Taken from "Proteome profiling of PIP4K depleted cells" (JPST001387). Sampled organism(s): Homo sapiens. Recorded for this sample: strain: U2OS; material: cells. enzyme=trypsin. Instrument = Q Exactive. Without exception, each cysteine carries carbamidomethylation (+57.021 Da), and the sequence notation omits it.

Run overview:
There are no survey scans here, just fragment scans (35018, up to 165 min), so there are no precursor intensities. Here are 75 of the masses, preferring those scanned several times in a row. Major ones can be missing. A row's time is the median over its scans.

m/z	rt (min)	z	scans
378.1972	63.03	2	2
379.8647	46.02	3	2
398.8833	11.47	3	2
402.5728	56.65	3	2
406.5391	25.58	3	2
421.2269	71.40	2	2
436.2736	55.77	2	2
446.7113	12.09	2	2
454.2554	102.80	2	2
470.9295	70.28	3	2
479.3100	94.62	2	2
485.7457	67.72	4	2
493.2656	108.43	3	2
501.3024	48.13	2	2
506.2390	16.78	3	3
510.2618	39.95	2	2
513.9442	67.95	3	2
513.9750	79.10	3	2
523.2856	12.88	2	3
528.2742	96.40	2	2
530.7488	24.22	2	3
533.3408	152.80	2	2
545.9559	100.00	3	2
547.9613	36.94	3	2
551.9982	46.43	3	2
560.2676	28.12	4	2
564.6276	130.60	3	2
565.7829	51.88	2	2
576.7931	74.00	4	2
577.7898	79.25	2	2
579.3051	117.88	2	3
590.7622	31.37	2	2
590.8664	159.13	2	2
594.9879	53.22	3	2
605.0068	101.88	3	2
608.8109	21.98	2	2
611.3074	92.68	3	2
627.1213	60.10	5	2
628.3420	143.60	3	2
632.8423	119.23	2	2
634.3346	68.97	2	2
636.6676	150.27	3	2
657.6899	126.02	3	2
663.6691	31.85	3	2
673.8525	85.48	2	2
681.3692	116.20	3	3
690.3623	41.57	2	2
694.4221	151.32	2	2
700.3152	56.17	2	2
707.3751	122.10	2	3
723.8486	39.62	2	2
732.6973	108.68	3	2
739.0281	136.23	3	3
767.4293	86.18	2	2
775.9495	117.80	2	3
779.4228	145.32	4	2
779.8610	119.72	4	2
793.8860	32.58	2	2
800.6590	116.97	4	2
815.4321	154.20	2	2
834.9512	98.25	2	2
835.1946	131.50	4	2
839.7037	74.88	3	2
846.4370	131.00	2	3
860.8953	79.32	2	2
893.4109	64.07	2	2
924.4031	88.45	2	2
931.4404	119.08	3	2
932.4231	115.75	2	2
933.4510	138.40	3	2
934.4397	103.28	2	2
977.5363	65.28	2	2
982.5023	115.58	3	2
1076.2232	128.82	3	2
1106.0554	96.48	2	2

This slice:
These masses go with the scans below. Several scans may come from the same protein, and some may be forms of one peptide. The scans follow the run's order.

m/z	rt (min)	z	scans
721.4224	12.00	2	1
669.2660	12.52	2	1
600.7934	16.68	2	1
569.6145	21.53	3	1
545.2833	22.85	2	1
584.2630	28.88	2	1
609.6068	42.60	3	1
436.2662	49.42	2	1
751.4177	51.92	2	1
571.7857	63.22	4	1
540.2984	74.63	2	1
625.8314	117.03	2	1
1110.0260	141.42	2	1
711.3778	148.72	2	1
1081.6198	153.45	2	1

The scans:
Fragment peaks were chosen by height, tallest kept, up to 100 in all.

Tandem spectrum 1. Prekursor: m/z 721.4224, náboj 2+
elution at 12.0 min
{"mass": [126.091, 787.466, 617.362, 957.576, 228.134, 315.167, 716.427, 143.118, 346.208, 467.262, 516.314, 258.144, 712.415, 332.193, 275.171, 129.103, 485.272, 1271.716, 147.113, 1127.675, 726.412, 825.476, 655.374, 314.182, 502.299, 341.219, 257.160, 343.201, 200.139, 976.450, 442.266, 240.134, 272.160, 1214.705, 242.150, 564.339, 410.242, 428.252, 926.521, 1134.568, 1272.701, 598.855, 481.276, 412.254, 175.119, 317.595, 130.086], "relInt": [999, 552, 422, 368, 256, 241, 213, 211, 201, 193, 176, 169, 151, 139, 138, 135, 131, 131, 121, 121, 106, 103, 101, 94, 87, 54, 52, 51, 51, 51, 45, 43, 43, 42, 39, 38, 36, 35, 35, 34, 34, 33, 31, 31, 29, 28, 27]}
Top hit: VQAIGEKVSLAQAK (0.75); alternatively VQAIGEKVSLAAQK (0.05)
The peaks leave doubt about the order of one residue pair.
Fragment ions for the first candidate:
y_1: 147.113
y_3: 346.208
y_6: 617.362
y_7: 716.427
y_12: 1214.705
b_2: 228.134
b_4: 412.254
b_7: 726.412
b_8: 825.476
y_1-H2O: 129.103
y_1-NH3: 130.086
y_12-H2O++: 598.855
a_2: 200.139
prec-H2O++: 712.415
internal AIG: 242.150
internal SLA: 272.160
internal GEK: 315.167
internal IGEK: 428.252

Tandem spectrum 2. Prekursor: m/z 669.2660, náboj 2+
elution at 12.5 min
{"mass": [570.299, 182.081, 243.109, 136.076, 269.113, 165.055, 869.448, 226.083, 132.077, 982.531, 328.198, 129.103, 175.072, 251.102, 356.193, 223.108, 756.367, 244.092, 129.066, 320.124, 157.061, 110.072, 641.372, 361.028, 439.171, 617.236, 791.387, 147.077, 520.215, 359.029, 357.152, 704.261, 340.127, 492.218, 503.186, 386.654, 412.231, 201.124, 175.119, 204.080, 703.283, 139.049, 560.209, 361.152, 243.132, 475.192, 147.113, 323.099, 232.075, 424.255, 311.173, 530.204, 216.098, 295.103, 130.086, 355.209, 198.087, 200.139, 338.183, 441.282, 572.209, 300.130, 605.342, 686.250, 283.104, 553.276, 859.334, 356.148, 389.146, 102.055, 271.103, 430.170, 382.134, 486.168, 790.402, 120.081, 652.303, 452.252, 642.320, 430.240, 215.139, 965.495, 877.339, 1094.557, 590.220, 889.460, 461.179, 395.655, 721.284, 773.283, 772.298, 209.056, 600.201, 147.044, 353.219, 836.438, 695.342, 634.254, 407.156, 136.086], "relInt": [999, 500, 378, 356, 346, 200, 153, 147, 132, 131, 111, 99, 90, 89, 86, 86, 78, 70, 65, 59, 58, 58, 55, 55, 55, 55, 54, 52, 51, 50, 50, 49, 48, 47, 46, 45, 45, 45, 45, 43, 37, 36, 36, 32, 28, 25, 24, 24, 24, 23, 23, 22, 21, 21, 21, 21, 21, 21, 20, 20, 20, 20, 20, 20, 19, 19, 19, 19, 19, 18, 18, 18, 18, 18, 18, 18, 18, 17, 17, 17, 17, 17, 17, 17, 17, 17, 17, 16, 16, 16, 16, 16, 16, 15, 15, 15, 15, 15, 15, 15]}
Top hit: NQGGYGGSSSSSSY (0.99)
Fragment ions:
y_1: 182.081
y_2: 269.113
y_3: 356.148
y_5: 530.204
y_6: 617.236
y_7: 704.261
b_2: 243.109
b_3: 300.130
b_4: 357.152
b_5: 520.215
b_7: 634.254
b_8: 721.284
y_2-H2O: 251.102
y_7-H2O: 686.250
b_2-NH3: 226.083
b_3-NH3: 283.104
b_4-NH3: 340.127
b_5-NH3: 503.186
b_6-NH3: 560.209
b_8-H2O: 703.283
b_10-H2O: 877.339
a_5: 492.218
immonium Y: 136.076

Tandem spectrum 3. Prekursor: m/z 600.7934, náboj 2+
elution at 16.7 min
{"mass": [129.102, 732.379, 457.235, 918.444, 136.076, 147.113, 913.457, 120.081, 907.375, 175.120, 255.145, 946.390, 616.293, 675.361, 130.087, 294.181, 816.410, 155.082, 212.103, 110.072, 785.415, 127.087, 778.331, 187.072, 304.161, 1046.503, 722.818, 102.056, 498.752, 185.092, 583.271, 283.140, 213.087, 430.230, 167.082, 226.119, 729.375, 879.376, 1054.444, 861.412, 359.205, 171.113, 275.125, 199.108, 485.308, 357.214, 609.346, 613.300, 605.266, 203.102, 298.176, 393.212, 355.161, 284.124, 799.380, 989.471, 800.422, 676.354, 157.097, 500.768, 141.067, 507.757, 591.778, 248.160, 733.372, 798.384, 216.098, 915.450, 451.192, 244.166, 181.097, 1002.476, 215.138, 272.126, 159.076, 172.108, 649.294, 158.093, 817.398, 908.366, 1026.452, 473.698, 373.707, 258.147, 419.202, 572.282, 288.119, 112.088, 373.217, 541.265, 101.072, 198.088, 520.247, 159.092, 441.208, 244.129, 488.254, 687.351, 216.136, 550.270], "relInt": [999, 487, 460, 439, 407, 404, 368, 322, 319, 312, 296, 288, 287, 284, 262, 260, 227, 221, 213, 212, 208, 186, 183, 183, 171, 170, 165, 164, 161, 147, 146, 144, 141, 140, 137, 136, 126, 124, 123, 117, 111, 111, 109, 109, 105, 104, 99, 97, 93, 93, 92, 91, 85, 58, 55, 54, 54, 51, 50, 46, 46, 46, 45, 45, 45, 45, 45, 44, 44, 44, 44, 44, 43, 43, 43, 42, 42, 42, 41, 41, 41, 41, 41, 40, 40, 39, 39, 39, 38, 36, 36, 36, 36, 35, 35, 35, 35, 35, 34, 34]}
Top hit: ADTPSLGEGPEK (0.75); alternatively GPGAGEGPGGAFAR (0.10)
Another sequence also explains some of the peaks.
Fragment ions for the first candidate:
y_1: 147.113
y_4: 430.230
y_6: 616.293
y_7: 729.375
y_8: 816.410
y_9: 913.457
y_9++: 457.235
y_10++: 507.757
b_2: 187.072
b_3: 288.119
y_1-H2O: 129.102
y_1-NH3: 130.087
y_2-H2O: 258.147
y_5-H2O: 541.265
y_8-NH3: 799.380
y_10-H2O++: 498.752
a_2: 159.076
internal EGP: 284.124
internal PSL: 298.176
immonium E: 102.056

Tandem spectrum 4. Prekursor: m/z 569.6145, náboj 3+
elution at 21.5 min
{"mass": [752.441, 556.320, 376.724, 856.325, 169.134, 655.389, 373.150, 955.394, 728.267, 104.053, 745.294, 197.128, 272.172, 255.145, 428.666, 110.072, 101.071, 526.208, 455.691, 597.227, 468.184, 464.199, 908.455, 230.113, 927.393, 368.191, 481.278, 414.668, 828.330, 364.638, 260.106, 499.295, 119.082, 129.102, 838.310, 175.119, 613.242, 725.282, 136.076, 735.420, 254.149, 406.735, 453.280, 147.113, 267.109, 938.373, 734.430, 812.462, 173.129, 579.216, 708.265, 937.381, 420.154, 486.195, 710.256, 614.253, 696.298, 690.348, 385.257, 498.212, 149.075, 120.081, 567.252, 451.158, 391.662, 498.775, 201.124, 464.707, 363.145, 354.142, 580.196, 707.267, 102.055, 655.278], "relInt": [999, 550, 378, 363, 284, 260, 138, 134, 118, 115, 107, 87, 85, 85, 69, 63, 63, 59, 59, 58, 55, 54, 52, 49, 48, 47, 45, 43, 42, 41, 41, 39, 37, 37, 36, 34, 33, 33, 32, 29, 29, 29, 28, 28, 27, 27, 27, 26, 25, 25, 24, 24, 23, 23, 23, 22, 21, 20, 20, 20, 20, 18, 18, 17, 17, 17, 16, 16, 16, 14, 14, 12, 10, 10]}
Top hit: MQEHSDQVPVGNIPR (0.99)
Fragment ions:
y_1: 175.119
y_2: 272.172
y_3: 385.257
y_4: 499.295
y_5: 556.320
y_6: 655.389
y_7: 752.441
y_7++: 376.724
b_2: 260.106
b_4: 526.208
b_5: 613.242
b_6: 728.267
b_6++: 364.638
b_7: 856.325
b_7++: 428.666
b_8: 955.394
y_2-NH3: 255.145
y_7-NH3: 735.420
b_6-H2O: 710.256
b_7-H2O: 838.310
b_7-NH3++: 420.154
b_8-H2O: 937.381
b_8-NH3: 938.373
b_10-H2O++: 567.252
a_4: 498.212
a_7: 828.330
a_8: 927.393
internal VP-CO: 169.134
internal VP: 197.128
internal PVG: 254.149
internal EH: 267.109
internal EHS: 354.142
internal PVGN: 368.191
internal HSDQ: 468.184
internal PVGNI: 481.278
immonium Q: 101.071
immonium E: 102.055
immonium M: 104.053
immonium H: 110.072

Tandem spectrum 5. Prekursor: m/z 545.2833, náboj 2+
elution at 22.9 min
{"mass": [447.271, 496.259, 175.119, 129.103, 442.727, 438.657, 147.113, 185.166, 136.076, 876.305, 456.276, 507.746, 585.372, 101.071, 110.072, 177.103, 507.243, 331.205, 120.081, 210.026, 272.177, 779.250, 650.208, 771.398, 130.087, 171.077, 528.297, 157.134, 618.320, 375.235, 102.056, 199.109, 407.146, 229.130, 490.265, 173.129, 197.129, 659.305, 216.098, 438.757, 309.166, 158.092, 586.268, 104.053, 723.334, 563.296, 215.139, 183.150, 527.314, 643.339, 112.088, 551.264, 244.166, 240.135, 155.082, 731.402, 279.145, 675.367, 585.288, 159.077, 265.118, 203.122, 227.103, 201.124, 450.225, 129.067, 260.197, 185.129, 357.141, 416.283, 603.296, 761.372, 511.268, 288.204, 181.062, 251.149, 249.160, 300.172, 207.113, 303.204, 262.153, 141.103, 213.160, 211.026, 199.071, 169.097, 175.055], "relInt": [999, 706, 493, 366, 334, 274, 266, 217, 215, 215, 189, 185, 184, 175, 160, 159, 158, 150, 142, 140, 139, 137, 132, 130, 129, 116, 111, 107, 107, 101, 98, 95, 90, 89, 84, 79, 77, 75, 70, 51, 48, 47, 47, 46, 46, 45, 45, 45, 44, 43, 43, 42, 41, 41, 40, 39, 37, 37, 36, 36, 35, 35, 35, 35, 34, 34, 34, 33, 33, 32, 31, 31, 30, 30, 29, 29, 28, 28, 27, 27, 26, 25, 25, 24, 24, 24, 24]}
Top hit: TPTSQQKGSR (0.35)
Fragment ions:
y_1: 175.119
y_2: 262.153
y_4: 447.271
b_2: 199.109
b_7: 771.398
y_1-NH3: 158.092
immonium Q: 101.071
immonium R-NH3: 112.088

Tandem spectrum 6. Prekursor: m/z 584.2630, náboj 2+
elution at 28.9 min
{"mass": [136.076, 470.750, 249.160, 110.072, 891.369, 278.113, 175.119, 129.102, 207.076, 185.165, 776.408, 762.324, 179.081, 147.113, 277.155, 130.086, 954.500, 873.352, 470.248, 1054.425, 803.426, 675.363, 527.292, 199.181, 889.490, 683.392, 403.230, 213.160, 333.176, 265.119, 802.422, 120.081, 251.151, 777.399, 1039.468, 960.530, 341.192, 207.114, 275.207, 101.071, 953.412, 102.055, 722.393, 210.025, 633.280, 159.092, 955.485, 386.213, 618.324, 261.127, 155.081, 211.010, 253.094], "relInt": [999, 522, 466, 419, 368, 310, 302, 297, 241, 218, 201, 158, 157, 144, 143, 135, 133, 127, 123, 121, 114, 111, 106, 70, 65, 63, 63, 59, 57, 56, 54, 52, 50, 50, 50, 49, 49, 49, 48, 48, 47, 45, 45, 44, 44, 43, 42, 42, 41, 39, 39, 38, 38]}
Top hit: LYEEDDLDR (0.99)
Fragment ions:
y_1: 175.119
y_3: 403.230
y_5: 633.280
y_6: 762.324
y_7: 891.369
y_8: 1054.425
b_2: 277.155
y_7-H2O: 873.352
a_2: 249.160
immonium E: 102.055
immonium Y: 136.076

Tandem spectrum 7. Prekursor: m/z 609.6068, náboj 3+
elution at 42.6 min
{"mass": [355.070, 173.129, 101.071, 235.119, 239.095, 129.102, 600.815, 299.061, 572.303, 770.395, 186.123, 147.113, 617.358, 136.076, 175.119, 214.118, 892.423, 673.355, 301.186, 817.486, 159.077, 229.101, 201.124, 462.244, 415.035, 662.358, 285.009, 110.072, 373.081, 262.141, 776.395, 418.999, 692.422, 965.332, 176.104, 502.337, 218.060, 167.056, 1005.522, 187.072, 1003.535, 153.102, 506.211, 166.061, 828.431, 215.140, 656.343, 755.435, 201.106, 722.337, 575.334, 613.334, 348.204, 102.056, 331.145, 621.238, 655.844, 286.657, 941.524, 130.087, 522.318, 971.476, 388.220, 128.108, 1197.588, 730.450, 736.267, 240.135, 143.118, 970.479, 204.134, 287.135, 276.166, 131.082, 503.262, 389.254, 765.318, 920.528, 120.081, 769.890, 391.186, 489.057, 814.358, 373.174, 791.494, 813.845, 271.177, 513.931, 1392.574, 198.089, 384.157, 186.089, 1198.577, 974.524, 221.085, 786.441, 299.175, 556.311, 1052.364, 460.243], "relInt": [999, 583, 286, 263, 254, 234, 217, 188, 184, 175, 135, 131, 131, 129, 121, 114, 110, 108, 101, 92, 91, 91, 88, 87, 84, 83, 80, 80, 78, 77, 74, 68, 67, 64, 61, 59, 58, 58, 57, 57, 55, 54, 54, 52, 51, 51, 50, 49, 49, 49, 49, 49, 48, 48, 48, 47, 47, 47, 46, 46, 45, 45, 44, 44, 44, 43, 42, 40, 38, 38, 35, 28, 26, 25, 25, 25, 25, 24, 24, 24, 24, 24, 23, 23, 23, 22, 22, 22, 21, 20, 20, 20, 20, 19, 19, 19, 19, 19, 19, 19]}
Top hit: SIPHINLSNDDDDEDK (0.99)
Fragment ions:
y_1: 147.113
y_2: 262.141
y_3: 391.186
y_4: 506.211
y_5: 621.238
y_6: 736.267
y_8: 965.332
y_9: 1052.364
y_12: 1392.574
y_13++: 765.318
y_14++: 813.845
b_2: 201.124
b_6: 662.358
b_7++: 388.220
y_1-H2O: 129.102
y_1-NH3: 130.087
y_3-H2O: 373.174
a_2: 173.129
immonium E: 102.056
immonium H: 110.072

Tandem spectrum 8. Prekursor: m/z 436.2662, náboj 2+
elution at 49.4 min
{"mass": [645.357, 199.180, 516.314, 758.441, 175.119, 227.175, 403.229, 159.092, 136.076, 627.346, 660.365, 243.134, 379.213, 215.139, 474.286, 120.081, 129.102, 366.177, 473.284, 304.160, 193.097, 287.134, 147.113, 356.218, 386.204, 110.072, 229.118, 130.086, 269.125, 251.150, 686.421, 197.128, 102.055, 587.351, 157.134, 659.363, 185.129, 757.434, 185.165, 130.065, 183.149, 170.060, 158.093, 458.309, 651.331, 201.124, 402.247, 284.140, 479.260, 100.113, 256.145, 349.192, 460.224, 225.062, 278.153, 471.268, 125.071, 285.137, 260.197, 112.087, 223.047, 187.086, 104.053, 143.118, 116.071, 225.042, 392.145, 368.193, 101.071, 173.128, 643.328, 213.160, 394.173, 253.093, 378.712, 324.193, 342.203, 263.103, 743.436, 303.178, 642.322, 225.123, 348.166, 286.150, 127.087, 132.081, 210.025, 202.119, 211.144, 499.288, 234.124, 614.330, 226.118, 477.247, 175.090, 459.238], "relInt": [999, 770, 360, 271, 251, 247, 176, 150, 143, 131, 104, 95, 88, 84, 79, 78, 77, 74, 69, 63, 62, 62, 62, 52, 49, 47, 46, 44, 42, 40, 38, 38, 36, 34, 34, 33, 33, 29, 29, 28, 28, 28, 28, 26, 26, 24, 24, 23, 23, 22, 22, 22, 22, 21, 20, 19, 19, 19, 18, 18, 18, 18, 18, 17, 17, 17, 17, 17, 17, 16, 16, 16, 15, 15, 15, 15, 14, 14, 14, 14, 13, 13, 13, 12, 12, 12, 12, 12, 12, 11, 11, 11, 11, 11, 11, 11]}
Top hit: LLEIVER (0.99)
Fragment ions:
y_1: 175.119
y_2: 304.160
y_3: 403.229
y_4: 516.314
y_5: 645.357
y_6: 758.441
b_2: 227.175
b_3: 356.218
y_1-NH3: 158.093
y_2-H2O: 286.150
y_2-NH3: 287.134
y_3-NH3: 386.204
y_4-NH3: 499.288
y_5-H2O: 627.346
a_2: 199.180
internal IV-CO: 185.165
internal VE-CO: 201.124
internal IV: 213.160
internal LE-CO: 215.139
internal LE-H2O: 225.123
internal VE: 229.118
internal LE: 243.134
internal EIV-H2O: 324.193
internal EIV: 342.203
immonium E: 102.055
immonium R-NH3: 112.087
Apparently also in the isolation window: LPWAVAGR, 2+, precursor 435.25. Ions: b_2 211.144, y_3 303.178, y_4 402.247, y_5 473.284, y_6 659.363

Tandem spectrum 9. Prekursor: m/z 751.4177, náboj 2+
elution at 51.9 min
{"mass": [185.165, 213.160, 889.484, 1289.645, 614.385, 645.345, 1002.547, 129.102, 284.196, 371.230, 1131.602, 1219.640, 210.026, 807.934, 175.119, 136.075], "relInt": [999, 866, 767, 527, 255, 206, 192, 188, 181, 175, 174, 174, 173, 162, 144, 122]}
Top hit: VIASELGSMPELKK (0.90)
Fragment ions:
y_5: 614.385
y_8: 889.484
y_9: 1002.547
y_10: 1131.602
y_12++: 645.345
b_2: 213.160
b_3: 284.196
b_4: 371.230
y_1-H2O: 129.102
a_2: 185.165

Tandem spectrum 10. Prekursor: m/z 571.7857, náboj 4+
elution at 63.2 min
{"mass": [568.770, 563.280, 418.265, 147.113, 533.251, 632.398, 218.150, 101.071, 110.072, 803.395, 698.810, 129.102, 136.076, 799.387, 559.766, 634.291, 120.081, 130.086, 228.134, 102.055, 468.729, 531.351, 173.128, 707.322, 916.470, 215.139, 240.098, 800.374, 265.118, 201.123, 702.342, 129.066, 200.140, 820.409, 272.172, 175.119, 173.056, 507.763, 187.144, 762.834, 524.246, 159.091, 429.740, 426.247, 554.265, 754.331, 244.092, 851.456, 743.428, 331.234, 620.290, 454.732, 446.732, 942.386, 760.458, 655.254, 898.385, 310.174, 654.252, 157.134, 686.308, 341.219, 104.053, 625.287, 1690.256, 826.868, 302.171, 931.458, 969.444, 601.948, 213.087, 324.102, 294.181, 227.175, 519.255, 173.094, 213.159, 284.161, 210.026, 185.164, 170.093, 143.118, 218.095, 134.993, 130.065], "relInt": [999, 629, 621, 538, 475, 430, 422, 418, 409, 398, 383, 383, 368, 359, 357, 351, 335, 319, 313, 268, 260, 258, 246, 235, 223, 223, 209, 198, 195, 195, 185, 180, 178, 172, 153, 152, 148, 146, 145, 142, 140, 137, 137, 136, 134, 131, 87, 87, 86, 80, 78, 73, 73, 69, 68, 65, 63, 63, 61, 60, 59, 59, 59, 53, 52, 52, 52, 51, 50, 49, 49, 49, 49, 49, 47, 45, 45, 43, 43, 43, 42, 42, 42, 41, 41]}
Top hit: EDDRVAIHEAMEQQTISIAK (0.99)
Fragment ions:
y_1: 147.113
y_2: 218.150
y_3: 331.234
y_4: 418.265
y_5: 531.351
y_6: 632.398
y_7: 760.458
b_6: 686.308
b_7: 799.387
b_8++: 468.729
b_9++: 533.251
b_10++: 568.770
b_11++: 634.291
b_12++: 698.810
b_13++: 762.834
b_14++: 826.868
y_1-H2O: 129.102
y_1-NH3: 130.086
y_2-H2O: 200.140
y_2-NH3: 201.123
y_7-NH3: 743.428
b_9-H2O++: 524.246
b_10-H2O++: 559.766
b_11-H2O++: 625.287
b_13-NH3++: 754.331
a_1: 102.055
internal TI-CO: 187.144
internal TI: 215.139
internal TIS-H2O: 284.161
internal TIS: 302.171
immonium Q: 101.071
immonium M: 104.053
immonium H: 110.072

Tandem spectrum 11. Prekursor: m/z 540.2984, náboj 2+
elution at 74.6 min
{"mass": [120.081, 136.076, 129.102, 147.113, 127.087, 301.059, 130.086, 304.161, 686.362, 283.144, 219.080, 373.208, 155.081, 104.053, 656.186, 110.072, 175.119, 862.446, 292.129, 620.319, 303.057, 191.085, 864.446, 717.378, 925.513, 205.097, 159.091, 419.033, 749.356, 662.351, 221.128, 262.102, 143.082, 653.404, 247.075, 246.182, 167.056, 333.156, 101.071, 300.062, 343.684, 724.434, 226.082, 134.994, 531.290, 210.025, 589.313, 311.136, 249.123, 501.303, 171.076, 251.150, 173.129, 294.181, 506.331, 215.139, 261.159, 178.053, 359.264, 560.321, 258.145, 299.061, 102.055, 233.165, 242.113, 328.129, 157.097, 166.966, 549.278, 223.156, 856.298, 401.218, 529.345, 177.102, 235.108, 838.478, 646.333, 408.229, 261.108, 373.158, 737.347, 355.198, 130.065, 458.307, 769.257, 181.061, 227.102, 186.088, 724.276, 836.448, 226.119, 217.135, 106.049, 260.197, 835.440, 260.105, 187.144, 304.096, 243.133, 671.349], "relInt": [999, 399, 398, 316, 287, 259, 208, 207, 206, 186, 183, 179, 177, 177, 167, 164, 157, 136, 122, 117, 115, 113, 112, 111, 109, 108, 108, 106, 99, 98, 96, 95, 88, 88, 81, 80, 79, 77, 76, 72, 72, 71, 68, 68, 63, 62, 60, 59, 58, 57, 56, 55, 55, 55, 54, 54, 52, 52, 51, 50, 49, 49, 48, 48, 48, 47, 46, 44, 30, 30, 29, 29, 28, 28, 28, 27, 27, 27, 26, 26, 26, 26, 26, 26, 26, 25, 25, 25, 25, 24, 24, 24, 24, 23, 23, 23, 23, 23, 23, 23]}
Top hit: GPSNAFFLVK (0.99)
Fragment ions:
y_1: 147.113
y_2: 246.182
y_3: 359.264
y_4: 506.331
y_5: 653.404
y_6: 724.434
y_7: 838.478
y_8: 925.513
b_2: 155.081
b_3: 242.113
y_1-H2O: 129.102
y_1-NH3: 130.086
a_2: 127.087
prec-H2O++: 531.290
internal NAF: 333.156
internal FFL: 408.229
immonium F: 120.081
Apparently also in the isolation window: FYQGFLFSEKPEK, 3+, precursor 540.61. Ions: b_2 311.136, y_3 373.208, y_4 501.303, y_6 717.378, y_7 864.446

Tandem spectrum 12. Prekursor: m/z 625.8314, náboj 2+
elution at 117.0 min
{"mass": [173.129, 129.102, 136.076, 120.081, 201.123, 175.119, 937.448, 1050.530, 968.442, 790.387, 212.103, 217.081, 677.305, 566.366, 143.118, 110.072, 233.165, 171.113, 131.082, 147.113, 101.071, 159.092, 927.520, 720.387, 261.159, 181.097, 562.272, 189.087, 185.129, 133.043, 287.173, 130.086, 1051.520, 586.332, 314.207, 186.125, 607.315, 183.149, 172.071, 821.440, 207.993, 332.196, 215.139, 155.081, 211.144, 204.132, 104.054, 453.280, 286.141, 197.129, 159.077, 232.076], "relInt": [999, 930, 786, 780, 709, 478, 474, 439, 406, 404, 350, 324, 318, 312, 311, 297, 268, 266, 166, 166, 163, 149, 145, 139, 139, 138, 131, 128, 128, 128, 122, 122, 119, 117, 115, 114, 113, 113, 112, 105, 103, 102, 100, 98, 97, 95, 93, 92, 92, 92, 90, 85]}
Top hit: SLLFLDNCLR (0.99)
Fragment ions:
y_1: 175.119
y_4: 562.272
y_5: 677.305
y_6: 790.387
y_7: 937.448
y_8: 1050.530
b_2: 201.123
b_3: 314.207
a_2: 173.129
immonium F: 120.081
immonium C(cam): 133.043

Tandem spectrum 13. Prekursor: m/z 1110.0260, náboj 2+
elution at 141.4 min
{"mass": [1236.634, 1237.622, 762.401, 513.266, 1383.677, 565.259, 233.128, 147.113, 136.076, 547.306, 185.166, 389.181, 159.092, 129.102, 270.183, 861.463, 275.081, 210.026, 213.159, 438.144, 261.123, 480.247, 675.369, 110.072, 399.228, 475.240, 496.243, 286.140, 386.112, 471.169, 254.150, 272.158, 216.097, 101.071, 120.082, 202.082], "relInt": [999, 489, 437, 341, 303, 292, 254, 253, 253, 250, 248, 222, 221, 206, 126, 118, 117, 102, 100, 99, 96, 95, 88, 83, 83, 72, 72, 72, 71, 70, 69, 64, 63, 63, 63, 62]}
Top hit: LGVENCYFPMFVSQSALEK (0.99)
Fragment ions:
y_1: 147.113
y_5: 547.306
y_6: 675.369
y_7: 762.401
y_8: 861.463
y_11: 1236.634
y_12: 1383.677
b_3: 270.183
b_4: 399.228
b_5: 513.266
y_1-H2O: 129.102
b_5-NH3: 496.243
internal SQ: 216.097
internal NC: 275.081
internal GVE: 286.140
internal NCY: 438.144
internal CYF: 471.169
internal PMFV: 475.240
immonium Q: 101.071
immonium F: 120.082
immonium Y: 136.076

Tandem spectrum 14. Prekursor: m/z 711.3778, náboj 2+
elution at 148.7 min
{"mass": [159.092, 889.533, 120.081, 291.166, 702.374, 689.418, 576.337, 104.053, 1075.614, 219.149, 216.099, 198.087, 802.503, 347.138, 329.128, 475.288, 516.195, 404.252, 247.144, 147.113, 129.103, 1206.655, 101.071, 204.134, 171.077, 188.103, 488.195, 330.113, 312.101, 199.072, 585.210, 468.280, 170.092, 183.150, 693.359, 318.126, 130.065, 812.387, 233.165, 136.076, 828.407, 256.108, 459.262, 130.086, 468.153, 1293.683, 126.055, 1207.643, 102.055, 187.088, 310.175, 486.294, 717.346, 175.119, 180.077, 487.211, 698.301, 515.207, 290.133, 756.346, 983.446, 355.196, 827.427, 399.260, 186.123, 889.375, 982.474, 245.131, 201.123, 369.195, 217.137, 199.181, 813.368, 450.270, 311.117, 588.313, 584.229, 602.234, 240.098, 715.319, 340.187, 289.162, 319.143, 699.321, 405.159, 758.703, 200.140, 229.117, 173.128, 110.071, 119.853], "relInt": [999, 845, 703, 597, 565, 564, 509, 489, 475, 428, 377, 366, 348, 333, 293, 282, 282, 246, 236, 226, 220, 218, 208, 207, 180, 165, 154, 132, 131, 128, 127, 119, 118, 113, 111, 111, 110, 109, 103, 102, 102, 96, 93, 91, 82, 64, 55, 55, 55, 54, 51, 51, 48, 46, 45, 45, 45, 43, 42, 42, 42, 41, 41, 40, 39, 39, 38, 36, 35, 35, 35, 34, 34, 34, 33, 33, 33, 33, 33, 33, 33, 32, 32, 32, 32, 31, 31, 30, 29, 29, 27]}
Top hit: QSMWSLLTALSGK (0.99)
Fragment ions:
y_1: 147.113
y_2: 204.134
y_3: 291.166
y_4: 404.252
y_5: 475.288
y_6: 576.337
y_7: 689.418
y_8: 802.503
y_9: 889.533
y_10: 1075.614
y_11: 1206.655
y_12: 1293.683
b_2: 216.099
b_3: 347.138
y_1-H2O: 129.103
y_1-NH3: 130.086
y_2-H2O: 186.123
b_2-H2O: 198.087
b_2-NH3: 199.072
b_3-H2O: 329.128
b_3-NH3: 330.113
b_4-H2O: 515.207
b_4-NH3: 516.195
b_5-H2O: 602.234
b_6-H2O: 715.319
b_7-H2O: 828.407
a_1: 101.071
a_2: 188.103
a_3: 319.143
prec-H2O++: 702.374
internal SL-CO: 173.128
internal SL: 201.123
internal MW-CO: 290.133
internal MW: 318.126
internal LLTA: 399.260
internal SMW: 405.159
immonium M: 104.053
immonium W: 159.092

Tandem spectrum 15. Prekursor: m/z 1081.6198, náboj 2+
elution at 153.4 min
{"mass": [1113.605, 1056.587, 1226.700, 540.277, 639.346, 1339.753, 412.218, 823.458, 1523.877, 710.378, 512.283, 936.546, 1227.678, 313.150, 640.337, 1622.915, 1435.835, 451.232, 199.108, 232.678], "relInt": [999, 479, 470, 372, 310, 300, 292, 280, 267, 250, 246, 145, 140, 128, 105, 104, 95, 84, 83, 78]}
Top hit: PTGGVGAVALLIGPNAPLIFER (0.90)
Fragment ions:
y_3: 451.232
y_9: 1056.587
y_10: 1113.605
y_11: 1226.700
y_12: 1339.753
y_14: 1523.877
b_2: 199.108
b_4: 313.150
b_5: 412.218
b_7: 540.277
b_8: 639.346
b_9: 710.378
b_10: 823.458
b_11: 936.546
y_13-NH3: 1435.835
a_7: 512.283

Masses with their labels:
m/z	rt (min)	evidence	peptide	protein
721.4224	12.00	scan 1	VQAIGEKVSLAQAK (uncertain)	WASH2P (or a close relative), if the peptide is right
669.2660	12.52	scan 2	NQGGYGGSSSSSSY	HNRNPA1 (or a close relative)
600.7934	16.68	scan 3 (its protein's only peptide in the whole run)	ADTPSLGEGPEK (uncertain)	STXBP2, if the peptide is right (rests on one peptide)
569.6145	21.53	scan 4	MQEHSDQVPVGNIPR	MCM7
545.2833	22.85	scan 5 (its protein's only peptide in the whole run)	TPTSQQKGSR (only a guess)	SRRM5, if the peptide is right (rests on one peptide)
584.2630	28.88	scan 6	LYEEDDLDR	PPFIBP1
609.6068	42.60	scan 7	SIPHINLSNDDDDEDK	PBK
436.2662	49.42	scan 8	LLEIVER	TWF1
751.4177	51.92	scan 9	VIASELGSMPELKK	LARS1
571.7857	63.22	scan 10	EDDRVAIHEAMEQQTISIAK	MCM5
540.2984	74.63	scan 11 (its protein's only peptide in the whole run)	GPSNAFFLVK	TEAD4 (rests on one peptide)
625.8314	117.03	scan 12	SLLFLDNCLR	QTRT2
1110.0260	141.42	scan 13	LGVENCYFPMFVSQSALEK	EPRS1
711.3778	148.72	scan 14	QSMWSLLTALSGK	NCAPH
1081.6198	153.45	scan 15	PTGGVGAVALLIGPNAPLIFER	HMGCS1